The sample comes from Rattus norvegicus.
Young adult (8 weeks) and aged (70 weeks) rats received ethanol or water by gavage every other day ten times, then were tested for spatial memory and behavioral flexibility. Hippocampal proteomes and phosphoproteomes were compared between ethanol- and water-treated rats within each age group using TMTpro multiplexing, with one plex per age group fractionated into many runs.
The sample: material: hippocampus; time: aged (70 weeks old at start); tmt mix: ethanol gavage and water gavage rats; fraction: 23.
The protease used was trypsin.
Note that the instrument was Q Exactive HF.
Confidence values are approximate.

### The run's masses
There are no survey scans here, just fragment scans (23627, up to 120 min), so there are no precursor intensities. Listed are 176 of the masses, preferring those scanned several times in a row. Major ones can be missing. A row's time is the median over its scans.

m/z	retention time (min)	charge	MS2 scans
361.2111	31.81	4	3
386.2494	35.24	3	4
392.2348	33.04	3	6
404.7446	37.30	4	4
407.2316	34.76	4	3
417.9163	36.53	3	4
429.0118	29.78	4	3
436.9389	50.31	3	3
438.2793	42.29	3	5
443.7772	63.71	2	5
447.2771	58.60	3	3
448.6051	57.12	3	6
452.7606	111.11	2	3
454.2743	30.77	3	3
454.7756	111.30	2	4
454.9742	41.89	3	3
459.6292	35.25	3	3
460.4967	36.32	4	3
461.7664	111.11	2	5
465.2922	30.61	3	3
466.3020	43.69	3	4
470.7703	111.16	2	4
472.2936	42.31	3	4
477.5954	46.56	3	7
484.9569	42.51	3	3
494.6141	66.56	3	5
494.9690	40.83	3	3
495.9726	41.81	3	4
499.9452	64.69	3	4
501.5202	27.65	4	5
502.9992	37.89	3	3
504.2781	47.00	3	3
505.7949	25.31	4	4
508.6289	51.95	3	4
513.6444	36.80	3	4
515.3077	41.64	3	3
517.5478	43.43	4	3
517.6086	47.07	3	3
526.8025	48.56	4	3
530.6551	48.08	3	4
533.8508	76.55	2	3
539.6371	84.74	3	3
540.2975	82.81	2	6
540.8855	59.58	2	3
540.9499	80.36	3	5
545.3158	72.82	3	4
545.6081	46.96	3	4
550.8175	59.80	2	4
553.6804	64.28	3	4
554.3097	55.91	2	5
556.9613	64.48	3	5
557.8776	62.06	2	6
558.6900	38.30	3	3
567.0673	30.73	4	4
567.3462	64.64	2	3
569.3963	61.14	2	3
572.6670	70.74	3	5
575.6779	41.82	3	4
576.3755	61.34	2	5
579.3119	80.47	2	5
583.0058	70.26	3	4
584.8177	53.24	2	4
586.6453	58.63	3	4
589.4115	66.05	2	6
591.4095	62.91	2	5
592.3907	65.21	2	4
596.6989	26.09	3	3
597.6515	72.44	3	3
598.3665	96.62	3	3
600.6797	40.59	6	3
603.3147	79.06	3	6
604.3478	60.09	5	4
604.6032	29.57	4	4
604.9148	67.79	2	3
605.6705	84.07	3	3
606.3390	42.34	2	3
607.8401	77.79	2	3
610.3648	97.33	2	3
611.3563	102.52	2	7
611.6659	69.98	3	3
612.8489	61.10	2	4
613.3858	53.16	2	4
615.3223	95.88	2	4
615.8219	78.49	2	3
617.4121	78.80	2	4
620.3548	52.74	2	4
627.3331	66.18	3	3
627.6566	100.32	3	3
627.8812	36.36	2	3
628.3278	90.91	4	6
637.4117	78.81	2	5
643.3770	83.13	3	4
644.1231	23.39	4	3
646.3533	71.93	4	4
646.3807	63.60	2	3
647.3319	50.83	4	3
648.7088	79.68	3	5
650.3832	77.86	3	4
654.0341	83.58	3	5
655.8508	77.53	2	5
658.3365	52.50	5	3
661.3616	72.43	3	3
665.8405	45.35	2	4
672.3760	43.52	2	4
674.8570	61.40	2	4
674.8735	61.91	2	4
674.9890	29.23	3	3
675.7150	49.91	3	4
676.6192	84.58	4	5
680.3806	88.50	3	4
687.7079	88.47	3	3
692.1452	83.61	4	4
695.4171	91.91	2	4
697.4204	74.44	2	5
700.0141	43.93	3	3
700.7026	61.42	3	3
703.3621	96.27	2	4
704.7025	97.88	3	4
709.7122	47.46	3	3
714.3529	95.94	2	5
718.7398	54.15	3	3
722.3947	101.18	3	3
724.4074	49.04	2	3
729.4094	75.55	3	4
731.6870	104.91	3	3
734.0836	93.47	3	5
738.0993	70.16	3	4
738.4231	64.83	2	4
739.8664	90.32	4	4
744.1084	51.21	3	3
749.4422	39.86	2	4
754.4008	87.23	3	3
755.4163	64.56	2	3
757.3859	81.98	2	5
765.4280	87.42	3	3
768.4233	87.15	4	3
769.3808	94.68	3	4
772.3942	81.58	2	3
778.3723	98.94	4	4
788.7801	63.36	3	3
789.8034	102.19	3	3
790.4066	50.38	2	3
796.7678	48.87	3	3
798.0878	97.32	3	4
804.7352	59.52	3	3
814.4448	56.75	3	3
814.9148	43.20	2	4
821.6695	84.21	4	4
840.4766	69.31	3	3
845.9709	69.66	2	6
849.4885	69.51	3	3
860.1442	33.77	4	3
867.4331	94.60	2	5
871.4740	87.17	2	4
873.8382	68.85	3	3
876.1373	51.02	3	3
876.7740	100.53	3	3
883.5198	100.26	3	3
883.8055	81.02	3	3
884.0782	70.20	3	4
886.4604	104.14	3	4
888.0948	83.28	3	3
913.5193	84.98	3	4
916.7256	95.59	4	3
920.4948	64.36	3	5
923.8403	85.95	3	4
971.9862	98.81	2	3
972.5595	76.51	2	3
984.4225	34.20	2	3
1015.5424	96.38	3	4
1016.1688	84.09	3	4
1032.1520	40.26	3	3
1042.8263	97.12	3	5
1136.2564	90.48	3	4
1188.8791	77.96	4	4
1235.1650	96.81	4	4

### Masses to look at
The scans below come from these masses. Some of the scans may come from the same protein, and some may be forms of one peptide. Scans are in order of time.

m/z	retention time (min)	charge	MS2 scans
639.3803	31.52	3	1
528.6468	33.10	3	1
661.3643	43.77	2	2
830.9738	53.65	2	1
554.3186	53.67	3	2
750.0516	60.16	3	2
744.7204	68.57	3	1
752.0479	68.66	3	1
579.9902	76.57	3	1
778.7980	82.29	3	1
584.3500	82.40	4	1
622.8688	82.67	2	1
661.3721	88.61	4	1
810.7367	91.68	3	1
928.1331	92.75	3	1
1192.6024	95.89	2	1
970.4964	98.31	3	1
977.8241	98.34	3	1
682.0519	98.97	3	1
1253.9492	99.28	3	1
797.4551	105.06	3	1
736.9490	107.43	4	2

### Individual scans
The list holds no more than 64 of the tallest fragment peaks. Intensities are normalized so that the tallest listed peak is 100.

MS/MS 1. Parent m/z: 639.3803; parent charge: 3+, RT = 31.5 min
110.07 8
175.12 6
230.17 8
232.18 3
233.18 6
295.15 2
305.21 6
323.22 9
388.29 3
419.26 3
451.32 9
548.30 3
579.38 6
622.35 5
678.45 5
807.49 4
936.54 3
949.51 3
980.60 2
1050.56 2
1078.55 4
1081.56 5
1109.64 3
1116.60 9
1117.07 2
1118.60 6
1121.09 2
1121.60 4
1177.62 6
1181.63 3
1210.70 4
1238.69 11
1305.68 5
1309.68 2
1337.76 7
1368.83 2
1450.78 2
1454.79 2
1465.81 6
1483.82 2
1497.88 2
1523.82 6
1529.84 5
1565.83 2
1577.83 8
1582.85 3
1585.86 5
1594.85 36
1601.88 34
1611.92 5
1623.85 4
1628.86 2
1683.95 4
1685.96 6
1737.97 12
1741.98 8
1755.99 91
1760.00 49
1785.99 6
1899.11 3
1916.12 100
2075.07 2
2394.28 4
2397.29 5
Potential peptides:
1. [TMTpro]-NEK[TMTpro]EEVQK[TMTpro] (90%)
Source protein: Afadin- and alpha-actinin-binding protein (Ssx2ip, Q8CGZ2)
Peak identities:
ion	m/z
whole tag	305.21
b1	419.26
y1	451.32
b2	548.30
y2	579.38
y3	678.45
y4	807.49
y5	936.54
b3	980.60
b4	1109.64
a5	1210.70
b5	1238.69
b6	1337.76
y6	1368.83
b7	1465.81
y7	1497.88
parent	1916.12

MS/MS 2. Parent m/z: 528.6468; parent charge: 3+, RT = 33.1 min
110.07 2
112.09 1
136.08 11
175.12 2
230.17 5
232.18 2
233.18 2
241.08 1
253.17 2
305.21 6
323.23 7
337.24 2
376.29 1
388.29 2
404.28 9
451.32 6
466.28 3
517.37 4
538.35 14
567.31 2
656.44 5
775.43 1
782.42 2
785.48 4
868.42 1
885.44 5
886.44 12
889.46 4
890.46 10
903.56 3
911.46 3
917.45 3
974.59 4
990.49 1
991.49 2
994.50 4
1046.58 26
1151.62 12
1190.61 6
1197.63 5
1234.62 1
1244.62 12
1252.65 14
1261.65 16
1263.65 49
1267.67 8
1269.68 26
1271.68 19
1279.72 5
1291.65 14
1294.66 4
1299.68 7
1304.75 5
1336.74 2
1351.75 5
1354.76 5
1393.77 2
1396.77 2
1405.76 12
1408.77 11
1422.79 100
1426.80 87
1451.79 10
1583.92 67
Potential peptides:
1. [TMTpro]-VLREEDSK[TMTpro] (90%)
Source protein: AMP deaminase 3 (Ampd3, O09178)
Peak identities:
ion	m/z
R-NH3 immonium	112.09
whole tag	305.21
b3 2+	337.24
a1	376.29
b1	404.28
y1	451.32
b5 2+	466.28
b2	517.37
y2	538.35
b7 2+	567.31
b3-NH3	656.44
y4	782.42
b4-NH3	785.48
y5	911.46
b6	1046.58
parent	1583.92

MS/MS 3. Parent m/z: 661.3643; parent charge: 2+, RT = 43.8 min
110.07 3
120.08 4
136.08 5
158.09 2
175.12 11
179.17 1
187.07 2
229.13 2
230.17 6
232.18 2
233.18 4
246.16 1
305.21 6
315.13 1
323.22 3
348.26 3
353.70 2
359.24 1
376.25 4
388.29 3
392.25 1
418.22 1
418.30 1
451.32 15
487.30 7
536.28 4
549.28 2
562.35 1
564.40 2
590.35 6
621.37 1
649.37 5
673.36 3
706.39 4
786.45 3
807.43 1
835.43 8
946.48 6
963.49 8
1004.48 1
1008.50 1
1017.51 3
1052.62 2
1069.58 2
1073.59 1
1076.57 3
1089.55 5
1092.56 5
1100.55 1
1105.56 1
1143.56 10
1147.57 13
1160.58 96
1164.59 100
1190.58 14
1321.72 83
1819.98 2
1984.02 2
Potential peptides:
1. [TMTpro]-AC[Carbamidomethyl]LGEQLAR (99%)
Source protein: Cytochrome P450 2J3 (Cyp2j3, P51590) (or a close relative)
Peak identities:
ion	m/z
y1-NH3	158.09
y1	175.12
y2-NH3	229.13
y2	246.16
whole tag	305.21
a1	348.26
y3	359.24
b1	376.25
y4	487.30
b2	536.28
a3	621.37
b3	649.37
y6	673.36
b4	706.39
y7	786.45
a5	807.43
b5	835.43
y8	946.48
b6	963.49
b7	1076.57
parent	1321.72

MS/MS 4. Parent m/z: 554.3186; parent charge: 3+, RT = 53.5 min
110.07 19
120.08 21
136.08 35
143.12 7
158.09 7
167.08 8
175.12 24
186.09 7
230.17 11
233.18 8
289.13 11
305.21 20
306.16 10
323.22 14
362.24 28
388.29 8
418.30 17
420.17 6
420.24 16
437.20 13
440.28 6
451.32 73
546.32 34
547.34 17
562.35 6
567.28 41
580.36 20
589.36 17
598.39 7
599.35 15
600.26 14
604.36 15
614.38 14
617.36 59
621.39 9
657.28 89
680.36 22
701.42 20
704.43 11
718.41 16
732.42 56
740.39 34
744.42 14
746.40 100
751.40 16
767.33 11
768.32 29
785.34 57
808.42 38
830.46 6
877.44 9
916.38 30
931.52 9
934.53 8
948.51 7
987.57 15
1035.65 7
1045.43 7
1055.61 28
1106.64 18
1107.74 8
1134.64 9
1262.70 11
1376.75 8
Potential peptides:
1. [TMTpro]-LEGQVESYK[TMTpro] (99%)
Source protein: Protein Hook homolog 3 (Hook3, A0A8I5ZWS4)
Peak identities:
ion	m/z
Y immonium	136.08
whole tag	305.21
b1	418.30
y1	451.32
b2	547.34
b3	604.36
y2	614.38
y3	701.42
a4	704.43
b4	732.42
y4	830.46
Apparently also in the isolation window: [TMTpro]-GPSAEMQGYMMR, charge 3, m/z 554.60; its peaks: y1 175.12, y2 306.16, y3 437.20, b3 546.32, y4 600.26, b4 617.36, y5 657.28, b5 746.40, y6 785.34, b6 877.44, y7 916.38, y8 1045.43

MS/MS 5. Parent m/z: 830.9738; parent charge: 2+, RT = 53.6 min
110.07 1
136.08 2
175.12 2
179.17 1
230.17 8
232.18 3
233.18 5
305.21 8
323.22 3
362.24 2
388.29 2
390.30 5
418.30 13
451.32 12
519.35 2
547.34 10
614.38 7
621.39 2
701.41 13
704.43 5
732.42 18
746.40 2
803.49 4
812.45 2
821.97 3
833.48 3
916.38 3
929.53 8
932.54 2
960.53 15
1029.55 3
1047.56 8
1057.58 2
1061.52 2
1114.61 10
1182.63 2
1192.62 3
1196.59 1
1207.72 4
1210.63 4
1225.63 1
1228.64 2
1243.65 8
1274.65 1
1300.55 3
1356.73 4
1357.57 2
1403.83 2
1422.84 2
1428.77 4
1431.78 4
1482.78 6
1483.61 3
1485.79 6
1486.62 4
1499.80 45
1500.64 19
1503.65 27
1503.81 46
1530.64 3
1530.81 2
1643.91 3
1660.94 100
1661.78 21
Same neutral mass as scan 4, at another charge and at about the same time. The peaks in common include that scan's b1, b2, b4, y1, y2 and y3.
Potential peptides:
1. [TMTpro]-LEGQVESYK[TMTpro] (99%)
Source protein: Protein Hook homolog 3 (Hook3, A0A8I5ZWS4)
Peak identities:
ion	m/z
Y immonium	136.08
whole tag	305.21
a1	390.30
b1	418.30
y1	451.32
a2	519.35
b2	547.34
y2	614.38
y3	701.41
a4	704.43
b4	732.42
y4-H2O	812.45
parent-H2O 2+	821.97
y5	929.53
a6	932.54
b6	960.53
b7-H2O	1029.55
b7	1047.56
y6	1057.58
y7	1114.61
a8	1182.63
b8-H2O	1192.62
b8	1210.63
y8-H2O	1225.63
y8	1243.65
parent	1660.94

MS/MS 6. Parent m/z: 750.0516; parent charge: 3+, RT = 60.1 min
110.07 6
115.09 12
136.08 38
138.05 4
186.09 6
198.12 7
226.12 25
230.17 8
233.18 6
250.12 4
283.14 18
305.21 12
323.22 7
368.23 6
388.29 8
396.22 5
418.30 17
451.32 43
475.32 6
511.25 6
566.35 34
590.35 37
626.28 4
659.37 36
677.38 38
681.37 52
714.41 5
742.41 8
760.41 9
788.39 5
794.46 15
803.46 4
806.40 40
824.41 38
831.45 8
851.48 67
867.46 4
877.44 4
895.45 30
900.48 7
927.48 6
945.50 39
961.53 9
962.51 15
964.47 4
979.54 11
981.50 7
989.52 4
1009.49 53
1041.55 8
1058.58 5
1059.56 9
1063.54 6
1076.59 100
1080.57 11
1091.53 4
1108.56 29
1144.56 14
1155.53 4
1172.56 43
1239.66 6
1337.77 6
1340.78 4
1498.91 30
Potential peptides:
1. [TMTpro]-LGDSM[Oxidation]ANYPQGLDDK[TMTpro] (99%)
Source protein: Neuritin (Nrn1, O08957)
Peak identities:
ion	m/z
Y immonium	136.08
int(AN)	186.09
int(PQ-CO)	198.12
int(PQ)	226.12
int(PQG)	283.14
whole tag	305.21
int(PQGL)	396.22
b1	418.30
y1	451.32
b2	475.32
int(PQGLD)	511.25
y2	566.35
b3	590.35
int(PQGLDD)	626.28
b4-H2O	659.37
b4	677.38
y3	681.37
b5-CH4SO	760.41
y4	794.46
b5-H2O	806.40
b5	824.41
b6-CH4SO	831.45
y5	851.48
a6	867.46
b6-H2O	877.44
b6	895.45
b7-CH4SO	945.50
y6-H2O	961.53
y6-NH3	962.51
y6	979.54
a7	981.50
b7	1009.49
y7-H2O	1058.58
y7-NH3	1059.56
y7	1076.59
b8-CH4SO	1108.56
a8	1144.56
b8-NH3	1155.53
b8	1172.56
y8	1239.66

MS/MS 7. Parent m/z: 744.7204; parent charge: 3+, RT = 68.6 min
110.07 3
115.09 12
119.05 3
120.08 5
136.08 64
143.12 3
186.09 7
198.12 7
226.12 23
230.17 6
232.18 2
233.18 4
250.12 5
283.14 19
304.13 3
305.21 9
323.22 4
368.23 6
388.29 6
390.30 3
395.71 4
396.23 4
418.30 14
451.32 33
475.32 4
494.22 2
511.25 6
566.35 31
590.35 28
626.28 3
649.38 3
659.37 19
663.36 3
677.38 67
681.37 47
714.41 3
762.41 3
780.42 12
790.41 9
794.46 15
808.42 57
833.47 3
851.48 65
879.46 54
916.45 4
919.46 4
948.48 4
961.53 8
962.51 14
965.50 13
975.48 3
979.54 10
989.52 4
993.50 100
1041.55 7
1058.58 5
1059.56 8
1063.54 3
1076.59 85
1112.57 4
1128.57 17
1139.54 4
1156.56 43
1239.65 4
Relative to scan 6, this peptide measures about 15.99 Da lighter. Shared peaks include that scan's y1, y2, y3, y4, y5, y6, y7 and y8. Shifted by that mass: that scan's b5 to 808.42, b6 to 879.46, b7 to 993.50, b8 to 1156.56.
Potential peptides:
1. [TMTpro]-LGDSMANYPQGLDDK[TMTpro] (99%)
Source protein: Neuritin (Nrn1, O08957)
Peak identities:
ion	m/z
Y immonium	136.08
int(AN)	186.09
int(PQ-CO)	198.12
int(PQ)	226.12
int(PQG)	283.14
whole tag	305.21
a1	390.30
int(PQGL)	396.23
b1	418.30
y1	451.32
b2	475.32
int(PQGLD)	511.25
y2	566.35
b3	590.35
int(PQGLDD)	626.28
a4	649.38
b4-H2O	659.37
y3-H2O	663.36
b4	677.38
y3	681.37
a5	780.42
b5-H2O	790.41
y4	794.46
b5	808.42
y5-H2O	833.47
y5	851.48
b6	879.46
y6-H2O	961.53
y6-NH3	962.51
a7	965.50
b7-H2O	975.48
y6	979.54
b7	993.50
y7-H2O	1058.58
y7-NH3	1059.56
y7	1076.59
a8	1128.57
b8-NH3	1139.54
b8	1156.56
y8	1239.65

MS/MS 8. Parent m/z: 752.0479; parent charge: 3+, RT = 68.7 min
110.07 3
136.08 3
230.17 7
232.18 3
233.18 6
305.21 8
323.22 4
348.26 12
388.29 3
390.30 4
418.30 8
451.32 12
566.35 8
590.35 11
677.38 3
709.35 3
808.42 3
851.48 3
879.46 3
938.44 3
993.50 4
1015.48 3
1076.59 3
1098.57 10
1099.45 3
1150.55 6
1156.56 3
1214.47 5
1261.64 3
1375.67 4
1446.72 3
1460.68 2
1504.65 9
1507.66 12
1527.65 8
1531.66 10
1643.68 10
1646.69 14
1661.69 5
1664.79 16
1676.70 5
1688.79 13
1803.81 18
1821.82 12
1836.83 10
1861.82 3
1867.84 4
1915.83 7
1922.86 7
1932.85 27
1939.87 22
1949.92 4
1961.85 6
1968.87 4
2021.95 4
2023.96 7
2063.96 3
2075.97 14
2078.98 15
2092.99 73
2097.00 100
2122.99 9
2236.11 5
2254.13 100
Potential peptides: unassigned

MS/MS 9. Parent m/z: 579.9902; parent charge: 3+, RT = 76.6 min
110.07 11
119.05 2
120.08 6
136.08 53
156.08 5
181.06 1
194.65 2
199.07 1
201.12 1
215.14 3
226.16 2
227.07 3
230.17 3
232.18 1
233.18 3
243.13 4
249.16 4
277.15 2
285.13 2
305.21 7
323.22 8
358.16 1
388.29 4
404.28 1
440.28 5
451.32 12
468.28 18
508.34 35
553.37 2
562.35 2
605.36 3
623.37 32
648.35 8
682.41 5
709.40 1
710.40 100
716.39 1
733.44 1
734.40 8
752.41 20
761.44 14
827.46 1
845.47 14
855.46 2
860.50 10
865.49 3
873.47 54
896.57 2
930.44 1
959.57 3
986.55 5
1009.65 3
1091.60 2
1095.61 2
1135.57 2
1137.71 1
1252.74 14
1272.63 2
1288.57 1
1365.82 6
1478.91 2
Potential peptides:
1. [TMTpro]-YLEYLEDGK[TMTpro] (99%)
Source protein: WD repeat-containing protein 26 (Wdr26, F1LTR1)
Peak identities:
ion	m/z
Y immonium	136.08
int(LE-CO)	215.14
y1 2+	226.16
int(LE)	243.13
int(YL-CO)	249.16
int(YL)	277.15
whole tag	305.21
int(LED)	358.16
a1	440.28
y1	451.32
b1	468.28
y2	508.34
a2	553.37
y3-H2O	605.36
y3	623.37
a3	682.41
b3	710.40
y4-H2O	734.40
y4	752.41
a4	845.47
b4-H2O	855.46
y5	865.49
b4	873.47
b5	986.55

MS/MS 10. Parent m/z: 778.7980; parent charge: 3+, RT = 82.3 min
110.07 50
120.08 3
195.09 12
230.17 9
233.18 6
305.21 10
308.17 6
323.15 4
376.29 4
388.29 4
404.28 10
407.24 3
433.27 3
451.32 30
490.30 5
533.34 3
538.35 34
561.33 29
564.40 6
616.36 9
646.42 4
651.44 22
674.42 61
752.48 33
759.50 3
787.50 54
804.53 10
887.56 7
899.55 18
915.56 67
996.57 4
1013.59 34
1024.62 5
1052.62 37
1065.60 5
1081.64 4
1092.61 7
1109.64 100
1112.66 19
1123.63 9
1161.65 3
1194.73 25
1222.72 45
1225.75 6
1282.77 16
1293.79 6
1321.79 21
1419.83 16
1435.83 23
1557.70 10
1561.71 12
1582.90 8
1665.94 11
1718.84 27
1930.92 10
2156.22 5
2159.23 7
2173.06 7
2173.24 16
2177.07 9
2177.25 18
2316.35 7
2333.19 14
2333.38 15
Potential peptides:
1. [TMTpro]-GAGALLQHGLVNFTLSK[TMTpro] (99%)
Source protein: Serine--tRNA ligase, mitochondrial (Sars2, D3ZM09)
Peak identities:
ion	m/z
H immonium	110.07
F immonium	120.08
int(HG)	195.09
whole tag	305.21
int(HGL)	308.17
int(QHG)	323.15
int(HGLV)	407.24
b2	433.27
y1	451.32
b3	490.30
a4	533.34
y2	538.35
b4	561.33
a5	646.42
y3	651.44
b5	674.42
y4	752.48
a6	759.50
b6	787.50
a7	887.56
y5	899.55
b7	915.56
y6-NH3	996.57
y6	1013.59
a8	1024.62
b8	1052.62
a9	1081.64
b9-NH3	1092.61
b9	1109.64
y7	1112.66
a10	1194.73
b10	1222.72
y8	1225.75
y9	1282.77
a11	1293.79
b11	1321.79
y10	1419.83
b12	1435.83
b13	1582.90
b14-H2O	1665.94

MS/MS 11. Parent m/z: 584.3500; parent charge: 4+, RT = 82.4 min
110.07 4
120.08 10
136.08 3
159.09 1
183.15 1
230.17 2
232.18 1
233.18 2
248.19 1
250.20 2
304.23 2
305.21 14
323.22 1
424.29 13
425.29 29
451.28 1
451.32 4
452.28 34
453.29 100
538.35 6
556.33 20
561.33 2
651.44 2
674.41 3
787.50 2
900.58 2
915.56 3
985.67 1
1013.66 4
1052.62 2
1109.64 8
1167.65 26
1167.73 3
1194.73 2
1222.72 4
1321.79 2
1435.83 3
Same neutral mass as scan 10, in a different charge state and at about the same time. The peaks in common include scan 10's b8, b9, b10, b11, b12, y1, y2 and y3.
Potential peptides:
1. [TMTpro]-GAGALLQHGLVNFTLSK[TMTpro] (99%)
Source protein: Serine--tRNA ligase, mitochondrial (Sars2, D3ZM09)
Peak identities:
ion	m/z
H immonium	110.07
F immonium	120.08
whole tag	305.21
y1	451.32
y2	538.35
b4	561.33
y3	651.44
b5	674.41
b6	787.50
b7	915.56
b8	1052.62
b9	1109.64
a10	1194.73
b10	1222.72
b11	1321.79
b12	1435.83

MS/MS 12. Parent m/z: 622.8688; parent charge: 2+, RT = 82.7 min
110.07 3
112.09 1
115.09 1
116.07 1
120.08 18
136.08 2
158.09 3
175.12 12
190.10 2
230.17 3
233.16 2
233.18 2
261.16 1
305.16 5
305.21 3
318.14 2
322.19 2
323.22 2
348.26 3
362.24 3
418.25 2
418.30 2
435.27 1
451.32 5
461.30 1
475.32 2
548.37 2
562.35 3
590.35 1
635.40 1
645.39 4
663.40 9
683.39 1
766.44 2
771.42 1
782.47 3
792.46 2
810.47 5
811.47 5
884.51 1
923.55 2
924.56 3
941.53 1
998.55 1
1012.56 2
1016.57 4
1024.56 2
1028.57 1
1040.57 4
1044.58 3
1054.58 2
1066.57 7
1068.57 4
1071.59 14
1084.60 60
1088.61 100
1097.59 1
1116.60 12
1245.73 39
Potential peptides:
1. [TMTpro]-GLSTFLFR (99%)
Source protein: AMP deaminase 3 (Ampd3, O09178)
Peak identities:
ion	m/z
R-NH3 immonium	112.09
F immonium	120.08
y1-NH3	158.09
y1	175.12
y2-NH3	305.16
whole tag	305.21
y2	322.19
b1	362.24
y3-NH3	418.25
y3	435.27
b2	475.32
b3	562.35
a4	635.40
b4-H2O	645.39
b4	663.40
y5	683.39
a5	782.47
b5-H2O	792.46
b5	810.47
b6	923.55

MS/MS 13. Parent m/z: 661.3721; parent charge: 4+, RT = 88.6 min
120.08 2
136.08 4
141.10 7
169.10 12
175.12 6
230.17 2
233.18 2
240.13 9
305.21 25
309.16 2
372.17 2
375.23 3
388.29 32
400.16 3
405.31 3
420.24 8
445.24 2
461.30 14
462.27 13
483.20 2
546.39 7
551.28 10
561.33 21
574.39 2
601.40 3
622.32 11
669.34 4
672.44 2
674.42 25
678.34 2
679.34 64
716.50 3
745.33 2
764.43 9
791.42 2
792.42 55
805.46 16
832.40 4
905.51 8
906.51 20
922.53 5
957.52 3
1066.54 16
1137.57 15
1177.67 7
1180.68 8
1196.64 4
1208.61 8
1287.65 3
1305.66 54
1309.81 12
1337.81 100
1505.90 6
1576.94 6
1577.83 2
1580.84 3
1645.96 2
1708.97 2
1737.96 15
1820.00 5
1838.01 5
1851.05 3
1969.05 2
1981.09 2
Potential peptides:
1. [TMTpro]-DMAGLLK[TMTpro]PAAC[Carbamidomethyl]TMLVSSLR (99%)
Source protein: Pyruvate carboxylase, mitochondrial (Pc, P52873)
Peak identities:
ion	m/z
int(PA-CO)	141.10
int(PA)	169.10
y1	175.12
int(PAA)	240.13
whole tag	305.21
y3	375.23
int(PAAC[Carbamidomethyl])	400.16
b1	420.24
y4-NH3	445.24
y4	462.27
int(LK[TMTpro])	546.39
b2	551.28
y5	561.33
int(K[TMTpro]PA)	601.40
b3	622.32
int(K[TMTpro]PAA)	672.44
y6	674.42
b4	679.34
int(GLLK[TMTpro])	716.50
a5	764.43
b5	792.42
y7	805.46
b6	905.51
y8	906.51
y9	1066.54
y10	1137.57
y11	1208.61
y12-H2O	1287.65
y12	1305.66
a7	1309.81
b7	1337.81
b9	1505.90
b10	1576.94
y13	1737.96
b12-H2O	1820.00
b12	1838.01
y14	1851.05
b13	1969.05

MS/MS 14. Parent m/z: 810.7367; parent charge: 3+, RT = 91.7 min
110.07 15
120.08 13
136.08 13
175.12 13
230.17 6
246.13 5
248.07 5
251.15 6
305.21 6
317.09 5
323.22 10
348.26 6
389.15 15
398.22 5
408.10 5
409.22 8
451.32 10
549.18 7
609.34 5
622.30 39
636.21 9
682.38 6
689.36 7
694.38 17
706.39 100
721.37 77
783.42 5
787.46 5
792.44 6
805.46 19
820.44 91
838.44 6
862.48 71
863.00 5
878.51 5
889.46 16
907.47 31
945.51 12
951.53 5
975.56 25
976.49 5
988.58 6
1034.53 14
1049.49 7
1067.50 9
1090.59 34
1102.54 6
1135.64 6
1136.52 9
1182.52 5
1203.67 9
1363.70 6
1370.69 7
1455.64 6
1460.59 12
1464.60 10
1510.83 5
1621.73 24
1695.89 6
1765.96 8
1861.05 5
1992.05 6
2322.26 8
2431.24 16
Potential peptides:
1. [TMTpro]-SDDVVSC[Carbamidomethyl]C[Carbamidomethyl]LDLGVPSISFR (99%)
Source protein: Ryanodine receptor 3 (Ryr3, A0ABK0LPH6)
Peak identities:
ion	m/z
F immonium	120.08
y1	175.12
int(SC[Carbamidomethyl])	248.07
whole tag	305.21
int(C[Carbamidomethyl]LD)	389.15
int(SC[Carbamidomethyl]C[Carbamidomethyl])	408.10
y3	409.22
int(C[Carbamidomethyl]C[Carbamidomethyl]LD)	549.18
y5	609.34
b3	622.30
y6-NH3	689.36
y6	706.39
b4	721.37
a5	792.44
y7	805.46
b5	820.44
y8	862.48
b6-H2O	889.46
b6	907.47
y9	975.56
b7-H2O	1049.49
b7	1067.50
y10	1090.59
y11	1203.67
y12	1363.70
b10	1455.64

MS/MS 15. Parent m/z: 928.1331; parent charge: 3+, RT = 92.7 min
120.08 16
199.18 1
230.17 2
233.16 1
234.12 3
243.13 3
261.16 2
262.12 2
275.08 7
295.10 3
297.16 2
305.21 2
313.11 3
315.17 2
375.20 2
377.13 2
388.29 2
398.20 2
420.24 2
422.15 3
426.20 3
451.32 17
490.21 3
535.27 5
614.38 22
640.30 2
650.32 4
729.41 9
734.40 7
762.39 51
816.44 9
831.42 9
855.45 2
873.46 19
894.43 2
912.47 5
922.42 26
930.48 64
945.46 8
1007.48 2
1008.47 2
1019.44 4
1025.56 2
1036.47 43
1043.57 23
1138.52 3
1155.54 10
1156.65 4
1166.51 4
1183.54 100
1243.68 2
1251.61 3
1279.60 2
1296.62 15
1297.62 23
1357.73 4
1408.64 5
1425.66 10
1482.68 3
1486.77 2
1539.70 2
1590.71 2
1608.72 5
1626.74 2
Potential peptides:
1. [TMTpro]-DDNIC[Carbamidomethyl]NFLEGGSLIGGSDYK[TMTpro] (99%)
Source protein: Adaptor related protein complex 3 subunit sigma 2 (Ap3s2, A0A0G2K302)
Peak identities:
ion	m/z
F immonium	120.08
int(FL-CO)	233.16
int(NF-CO)	234.12
int(LE)	243.13
int(FL)	261.16
int(NF)	262.12
int(C[Carbamidomethyl]N)	275.08
whole tag	305.21
int(GGSL)	315.17
int(NFL)	375.20
b1	420.24
int(C[Carbamidomethyl]NF)	422.15
y1	451.32
b2	535.27
y2	614.38
y3	729.41
a4	734.40
b4	762.39
y4	816.44
y5-H2O	855.45
y5	873.46
a5	894.43
y6-H2O	912.47
b5	922.42
y6	930.48
a6	1008.47
b6-NH3	1019.44
y7-H2O	1025.56
b6	1036.47
y7	1043.57
a7	1155.54
y8	1156.65
b7-NH3	1166.51
b7	1183.54
y9	1243.68
b8-NH3	1279.60
b8	1296.62
b8 M+1	1297.62
y11	1357.73
b9-NH3	1408.64
b9	1425.66
b10	1482.68
y12	1486.77
b11	1539.70
b12-H2O	1608.72
b12	1626.74

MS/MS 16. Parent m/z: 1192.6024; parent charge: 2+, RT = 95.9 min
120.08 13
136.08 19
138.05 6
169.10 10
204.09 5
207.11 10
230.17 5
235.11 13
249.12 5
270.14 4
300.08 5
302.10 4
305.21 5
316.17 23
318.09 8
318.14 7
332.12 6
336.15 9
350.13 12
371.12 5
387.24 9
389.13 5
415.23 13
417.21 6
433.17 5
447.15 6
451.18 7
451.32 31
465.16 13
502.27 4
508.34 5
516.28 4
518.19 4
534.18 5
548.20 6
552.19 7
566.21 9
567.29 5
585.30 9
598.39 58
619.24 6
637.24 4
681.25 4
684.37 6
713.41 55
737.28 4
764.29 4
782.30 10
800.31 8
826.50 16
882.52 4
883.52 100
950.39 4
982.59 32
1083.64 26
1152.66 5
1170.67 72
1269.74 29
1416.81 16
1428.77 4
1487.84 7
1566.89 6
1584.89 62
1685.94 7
Potential peptides:
1. YADDSFTPAFVSTVGIDFK[TMTpro] (99%)
Source protein: Ras-related protein Rab-3A (Rab3a, P63012) (or a close relative)
Peak identities:
ion	m/z
F immonium	120.08
Y immonium	136.08
int(PA)	169.10
a2	207.11
b2	235.11
int(FT)	249.12
int(TPA)	270.14
int(DDS-H2O)	300.08
int(ADD)	302.10
whole tag	305.21
int(PAF)	316.17
int(DDS)	318.09
int(SFT-H2O)	318.14
b3-H2O	332.12
int(SFT)	336.15
b3	350.13
int(ADDS)	389.13
int(PAFV)	415.23
int(FTPA)	417.21
b4-H2O	447.15
int(DSFT)	451.18
y1	451.32
b4	465.16
int(PAFVS)	502.27
b5-H2O	534.18
b5	552.19
y2	598.39
b6-H2O	681.25
y3	713.41
b7-H2O	782.30
b7	800.31
y4	826.50
y5	883.52
b9-H2O	950.39
y6	982.59
y7	1083.64
y8-H2O	1152.66
y8	1170.67
y9	1269.74
y10	1416.81
y11	1487.84
y12-H2O	1566.89
y12	1584.89
y13	1685.94

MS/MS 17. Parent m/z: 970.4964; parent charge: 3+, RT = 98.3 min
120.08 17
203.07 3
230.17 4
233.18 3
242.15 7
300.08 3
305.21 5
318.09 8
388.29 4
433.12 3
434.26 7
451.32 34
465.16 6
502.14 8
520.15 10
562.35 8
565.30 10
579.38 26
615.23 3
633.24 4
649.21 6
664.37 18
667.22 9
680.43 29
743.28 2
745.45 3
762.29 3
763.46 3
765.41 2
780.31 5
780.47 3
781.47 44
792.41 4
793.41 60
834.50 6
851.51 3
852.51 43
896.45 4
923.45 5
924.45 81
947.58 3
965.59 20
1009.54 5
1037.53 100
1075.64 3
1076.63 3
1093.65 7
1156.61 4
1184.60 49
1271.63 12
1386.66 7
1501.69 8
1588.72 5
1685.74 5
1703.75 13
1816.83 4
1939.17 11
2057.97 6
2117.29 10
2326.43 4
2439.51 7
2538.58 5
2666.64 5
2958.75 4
Potential peptides:
1. [TMTpro]-EMVEMLFSDDSDLQLATTQK[TMTpro] (99%)
Source protein: Importin subunit alpha (Kpna6, Q3KR98)
Peak identities:
ion	m/z
F immonium	120.08
int(SD)	203.07
int(LQ)	242.15
int(SDD-H2O)	300.08
whole tag	305.21
int(SDD)	318.09
int(DDSD)	433.12
b1	434.26
y1	451.32
int(FSDD)	465.16
y2-NH3	562.35
b2	565.30
y2	579.38
b3	664.37
y3	680.43
y4-H2O	763.46
a4	765.41
y4	781.47
b4	793.41
y5-H2O	834.50
y5	852.51
a5	896.45
b5	924.45
y6-H2O	947.58
y6	965.59
a6	1009.54
b6	1037.53
y7-H2O	1075.64
y7-NH3	1076.63
y7	1093.65
a7	1156.61
b7	1184.60
b8	1271.63
b9	1386.66
b10	1501.69
b11	1588.72
b12-H2O	1685.74
b12	1703.75
b13	1816.83
b15	2057.97

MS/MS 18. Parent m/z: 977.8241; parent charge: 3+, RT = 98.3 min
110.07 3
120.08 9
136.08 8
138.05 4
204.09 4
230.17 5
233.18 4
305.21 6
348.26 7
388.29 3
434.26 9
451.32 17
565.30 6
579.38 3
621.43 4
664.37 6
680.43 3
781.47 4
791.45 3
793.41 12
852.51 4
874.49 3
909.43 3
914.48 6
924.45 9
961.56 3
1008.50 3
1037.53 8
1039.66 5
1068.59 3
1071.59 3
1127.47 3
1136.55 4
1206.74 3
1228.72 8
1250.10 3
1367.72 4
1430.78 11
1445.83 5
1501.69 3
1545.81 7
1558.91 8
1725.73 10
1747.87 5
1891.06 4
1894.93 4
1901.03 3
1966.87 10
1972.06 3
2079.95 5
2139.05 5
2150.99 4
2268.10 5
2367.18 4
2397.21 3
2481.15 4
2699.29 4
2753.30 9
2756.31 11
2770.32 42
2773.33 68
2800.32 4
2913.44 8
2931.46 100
Against scan 17, this peptide measures about 21.98 Da heavier. Shared peaks include scan 17's b5, b6, b10, y1, y2, y3, y4 and y5. Moved by the same mass: scan 17's b12 to 1725.73, b15 to 2079.95.
Potential peptides:
1. [TMTpro]-EMVEMLFSDDSDLQLATTQK[TMTpro] and a sodium ion in place of a proton (+21.982 Da), position not fixed by the fragments (90%)
Source protein: Importin subunit alpha (Kpna6, Q3KR98)
Peak identities:
ion	m/z
F immonium	120.08
whole tag	305.21
b1	434.26
y1	451.32
b2	565.30
y2	579.38
b3	664.37
y3	680.43
y4	781.47
b4	793.41
y5	852.51
b5	924.45
b6	1037.53
y8	1206.74
y10	1430.78
b10	1501.69
y11	1545.81
b12	1725.73
y13	1747.87
y14	1894.93
b14	1966.87
b15	2079.95
y16	2139.05
b16	2150.99
y17	2268.10
y18	2367.18
b19	2481.15
parent	2931.46

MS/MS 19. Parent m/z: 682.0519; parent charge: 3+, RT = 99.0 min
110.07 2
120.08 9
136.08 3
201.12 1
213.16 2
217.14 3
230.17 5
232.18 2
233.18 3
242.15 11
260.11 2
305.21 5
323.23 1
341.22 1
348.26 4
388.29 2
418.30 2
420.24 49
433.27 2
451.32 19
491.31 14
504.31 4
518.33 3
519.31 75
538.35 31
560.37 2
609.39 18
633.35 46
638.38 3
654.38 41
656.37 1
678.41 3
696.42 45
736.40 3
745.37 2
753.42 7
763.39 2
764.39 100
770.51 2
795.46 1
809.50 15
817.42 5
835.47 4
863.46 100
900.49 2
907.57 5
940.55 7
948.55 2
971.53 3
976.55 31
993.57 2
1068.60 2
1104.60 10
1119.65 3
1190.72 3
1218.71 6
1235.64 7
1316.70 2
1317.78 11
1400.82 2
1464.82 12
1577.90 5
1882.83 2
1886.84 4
Potential peptides:
1. [TMTpro]-GAAEMVLQMISASK[TMTpro] (99%)
Source protein: Ryanodine receptor 3 (Ryr3, A0ABK0LPH6)
Peak identities:
ion	m/z
int(IS)	201.12
int(VL)	213.16
int(LQ)	242.15
int(QM)	260.11
whole tag	305.21
int(VLQ)	341.22
b2	433.27
y1	451.32
b3	504.31
y2	538.35
y3	609.39
b4	633.35
y4-H2O	678.41
y4	696.42
a5	736.40
b5	764.39
y5	809.50
a6	835.47
b6	863.46
y6	940.55
a7	948.55
b7	976.55
y7	1068.60
b8	1104.60
b9	1235.64

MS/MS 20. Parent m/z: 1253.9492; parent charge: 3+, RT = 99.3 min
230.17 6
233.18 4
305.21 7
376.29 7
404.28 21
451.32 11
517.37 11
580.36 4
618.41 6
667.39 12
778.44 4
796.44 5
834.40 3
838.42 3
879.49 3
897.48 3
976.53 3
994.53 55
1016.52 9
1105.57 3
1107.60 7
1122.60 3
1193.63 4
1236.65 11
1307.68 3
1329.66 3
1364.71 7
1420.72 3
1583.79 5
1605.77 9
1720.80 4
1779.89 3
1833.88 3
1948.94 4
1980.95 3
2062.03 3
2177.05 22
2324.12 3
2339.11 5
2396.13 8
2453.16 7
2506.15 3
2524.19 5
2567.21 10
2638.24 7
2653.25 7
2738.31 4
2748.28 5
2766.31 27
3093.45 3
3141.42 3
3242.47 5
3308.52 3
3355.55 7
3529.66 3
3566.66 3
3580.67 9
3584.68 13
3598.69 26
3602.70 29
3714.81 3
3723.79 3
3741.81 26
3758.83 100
Potential peptides:
1. [TMTpro]-VLTC[Carbamidomethyl]TDLEQGPNFFLDFENAQPTESEK[TMTpro] plus a sodium ion in place of a proton (+21.982 Da), site not determined (90%)
Source protein: Fam49b protein (Cyrib, B2GUZ9)
Peak identities:
ion	m/z
whole tag	305.21
a1	376.29
b1	404.28
y1	451.32
b2	517.37
y2	580.36
b3	618.41
y3	667.39
b4	778.44
y4	796.44
b5	879.49
y5	897.48
y7-NH3	1105.57
b7	1107.60
y7	1122.60
y8	1193.63
b8	1236.65
y9	1307.68
b9	1364.71
y11	1583.79
y12	1720.80
b13	1779.89
y13	1833.88
y14	1980.95
b16	2177.05
b17	2324.12
y17	2339.11
y18	2396.13
b18	2453.16
y19	2524.19
b19	2567.21
b20	2638.24
y20	2653.25
a21	2738.31
b21-H2O	2748.28
b21	2766.31
b24	3093.45

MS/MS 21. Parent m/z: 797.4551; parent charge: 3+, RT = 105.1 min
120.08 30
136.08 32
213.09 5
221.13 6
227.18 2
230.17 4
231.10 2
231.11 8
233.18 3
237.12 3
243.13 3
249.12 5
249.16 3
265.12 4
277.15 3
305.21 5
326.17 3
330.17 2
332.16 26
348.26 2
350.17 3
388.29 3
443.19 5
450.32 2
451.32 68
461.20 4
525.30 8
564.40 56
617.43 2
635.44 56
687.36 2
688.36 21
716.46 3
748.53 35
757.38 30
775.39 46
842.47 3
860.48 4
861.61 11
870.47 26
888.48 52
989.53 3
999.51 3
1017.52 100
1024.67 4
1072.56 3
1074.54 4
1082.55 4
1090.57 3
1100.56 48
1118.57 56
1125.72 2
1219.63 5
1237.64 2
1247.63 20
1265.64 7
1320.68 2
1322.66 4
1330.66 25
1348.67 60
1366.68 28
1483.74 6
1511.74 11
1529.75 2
Potential peptides:
1. [TMTpro]-GYYSLETFTYLLALK[TMTpro] (99%)
Source protein: Serine/threonine-protein phosphatase 6 catalytic subunit (Ppp6c, Q64620)
Peak identities:
ion	m/z
F immonium	120.08
Y immonium	136.08
int(ET-H2O)	213.09
int(TF-CO)	221.13
int(LL)	227.18
int(ET)	231.10
int(TF-H2O)	231.11
int(TY-CO)	237.12
int(LE)	243.13
int(TF)	249.12
int(YL-CO)	249.16
int(TY)	265.12
int(YL)	277.15
whole tag	305.21
int(SLE)	330.17
int(TFT-H2O)	332.16
int(TFT)	350.17
y1	451.32
b2	525.30
y2	564.40
y3-H2O	617.43
y3	635.44
b3	688.36
y4	748.53
b4-H2O	757.38
b4	775.39
a5	860.48
y5	861.61
b5-H2O	870.47
b5	888.48
a6	989.53
b6-H2O	999.51
b6	1017.52
y6	1024.67
a7	1090.57
b7-H2O	1100.56
b7	1118.57
y7	1125.72
a8	1237.64
b8-H2O	1247.63
b8	1265.64
b9-H2O	1348.67
b9	1366.68
b10-H2O	1511.74
b10	1529.75

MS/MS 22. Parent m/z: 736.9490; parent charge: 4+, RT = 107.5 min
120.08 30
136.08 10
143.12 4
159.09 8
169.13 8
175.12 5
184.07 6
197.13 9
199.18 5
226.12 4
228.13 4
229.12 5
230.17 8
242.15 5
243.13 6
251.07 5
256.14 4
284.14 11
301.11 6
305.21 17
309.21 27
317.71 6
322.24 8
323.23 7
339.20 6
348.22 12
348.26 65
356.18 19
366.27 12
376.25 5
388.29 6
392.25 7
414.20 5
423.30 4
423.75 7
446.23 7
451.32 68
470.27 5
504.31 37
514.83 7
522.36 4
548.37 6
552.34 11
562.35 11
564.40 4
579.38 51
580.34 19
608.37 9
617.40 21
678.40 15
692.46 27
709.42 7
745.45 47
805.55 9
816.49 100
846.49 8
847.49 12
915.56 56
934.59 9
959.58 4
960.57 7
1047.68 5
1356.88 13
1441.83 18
Potential peptides:
1. [TMTpro]-AQIQAVIDANIFPVLIEILQK[TMTpro] (99%)
Source protein: Importin subunit alpha (Kpna6, Q3KR98)
Peak identities:
ion	m/z
F immonium	120.08
int(PV-CO)	169.13
int(PV)	197.13
int(NI)	228.13
int(ID)	229.12
int(QI)	242.15
int(IE)	243.13
int(DAN)	301.11
whole tag	305.21
a1	348.26
b1	376.25
int(IDAN)	414.20
int(PVLI)	423.30
y1	451.32
b2	504.31
int(PVLIE)	552.34
y2-NH3	562.35
y2	579.38
b3	617.40
y3	692.46
b4	745.45
y4	805.55
b5	816.49
b6	915.56
y5	934.59
y6	1047.68
y9	1356.88
b11	1441.83

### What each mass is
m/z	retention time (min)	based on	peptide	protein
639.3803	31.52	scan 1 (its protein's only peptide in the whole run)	[TMTpro]-NEK[TMTpro]EEVQK[TMTpro]	Ssx2ip (rests on one peptide)
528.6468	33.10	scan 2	[TMTpro]-VLREEDSK[TMTpro]	Ampd3
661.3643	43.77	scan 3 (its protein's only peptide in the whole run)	[TMTpro]-AC[Carbamidomethyl]LGEQLAR	Cyp2j3 (or a close relative) (rests on one peptide)
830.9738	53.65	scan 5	[TMTpro]-LEGQVESYK[TMTpro]	Hook3
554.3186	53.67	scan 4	[TMTpro]-LEGQVESYK[TMTpro]	Hook3
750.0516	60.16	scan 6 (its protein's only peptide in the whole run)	[TMTpro]-LGDSM[Oxidation]ANYPQGLDDK[TMTpro]	Nrn1 (rests on one peptide)
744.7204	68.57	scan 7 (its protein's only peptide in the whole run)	[TMTpro]-LGDSMANYPQGLDDK[TMTpro]	Nrn1 (rests on one peptide)
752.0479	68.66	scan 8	unassigned	-
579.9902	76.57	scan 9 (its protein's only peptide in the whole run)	[TMTpro]-YLEYLEDGK[TMTpro]	Wdr26 (rests on one peptide)
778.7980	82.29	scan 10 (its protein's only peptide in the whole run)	[TMTpro]-GAGALLQHGLVNFTLSK[TMTpro]	Sars2 (rests on one peptide)
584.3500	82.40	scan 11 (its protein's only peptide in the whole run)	[TMTpro]-GAGALLQHGLVNFTLSK[TMTpro]	Sars2 (rests on one peptide)
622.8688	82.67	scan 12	[TMTpro]-GLSTFLFR	Ampd3
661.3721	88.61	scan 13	[TMTpro]-DMAGLLK[TMTpro]PAAC[Carbamidomethyl]TMLVSSLR	Pc
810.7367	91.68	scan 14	[TMTpro]-SDDVVSC[Carbamidomethyl]C[Carbamidomethyl]LDLGVPSISFR	Ryr3
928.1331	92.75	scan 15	[TMTpro]-DDNIC[Carbamidomethyl]NFLEGGSLIGGSDYK[TMTpro]	Ap3s2
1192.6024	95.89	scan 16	YADDSFTPAFVSTVGIDFK[TMTpro]	Rab3a (or a close relative)
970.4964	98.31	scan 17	[TMTpro]-EMVEMLFSDDSDLQLATTQK[TMTpro]	Kpna6
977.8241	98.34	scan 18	[TMTpro]-EMVEMLFSDDSDLQLATTQK[TMTpro] with a sodium ion in place of a proton (+21.982 Da) (unlocalised)	Kpna6
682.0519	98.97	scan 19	[TMTpro]-GAAEMVLQMISASK[TMTpro]	Ryr3
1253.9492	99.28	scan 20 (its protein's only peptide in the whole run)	[TMTpro]-VLTC[Carbamidomethyl]TDLEQGPNFFLDFENAQPTESEK[TMTpro], carrying a sodium ion in place of a proton (+21.982 Da) at an undetermined site	Cyrib (rests on one peptide)
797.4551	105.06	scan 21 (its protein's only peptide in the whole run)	[TMTpro]-GYYSLETFTYLLALK[TMTpro]	Ppp6c (rests on one peptide)
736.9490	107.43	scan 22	[TMTpro]-AQIQAVIDANIFPVLIEILQK[TMTpro]	Kpna6

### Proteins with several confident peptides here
- Scans 2 and 12: 2 peptides of AMP deaminase 3 (Ampd3, O09178). These scans cover residues 28-35 and 575-582 of its 765 residues.
- Scans 14 and 19: 2 peptides of Ryanodine receptor 3 (Ryr3, A0ABK0LPH6). These scans cover residues 745-763 and 3631-3644 of its 4875 residues.
- Scans 17, 18 and 22: 2 peptides of Importin subunit alpha (Kpna6, Q3KR98). These scans cover residues 89-108 and 374-394 of its 541 residues.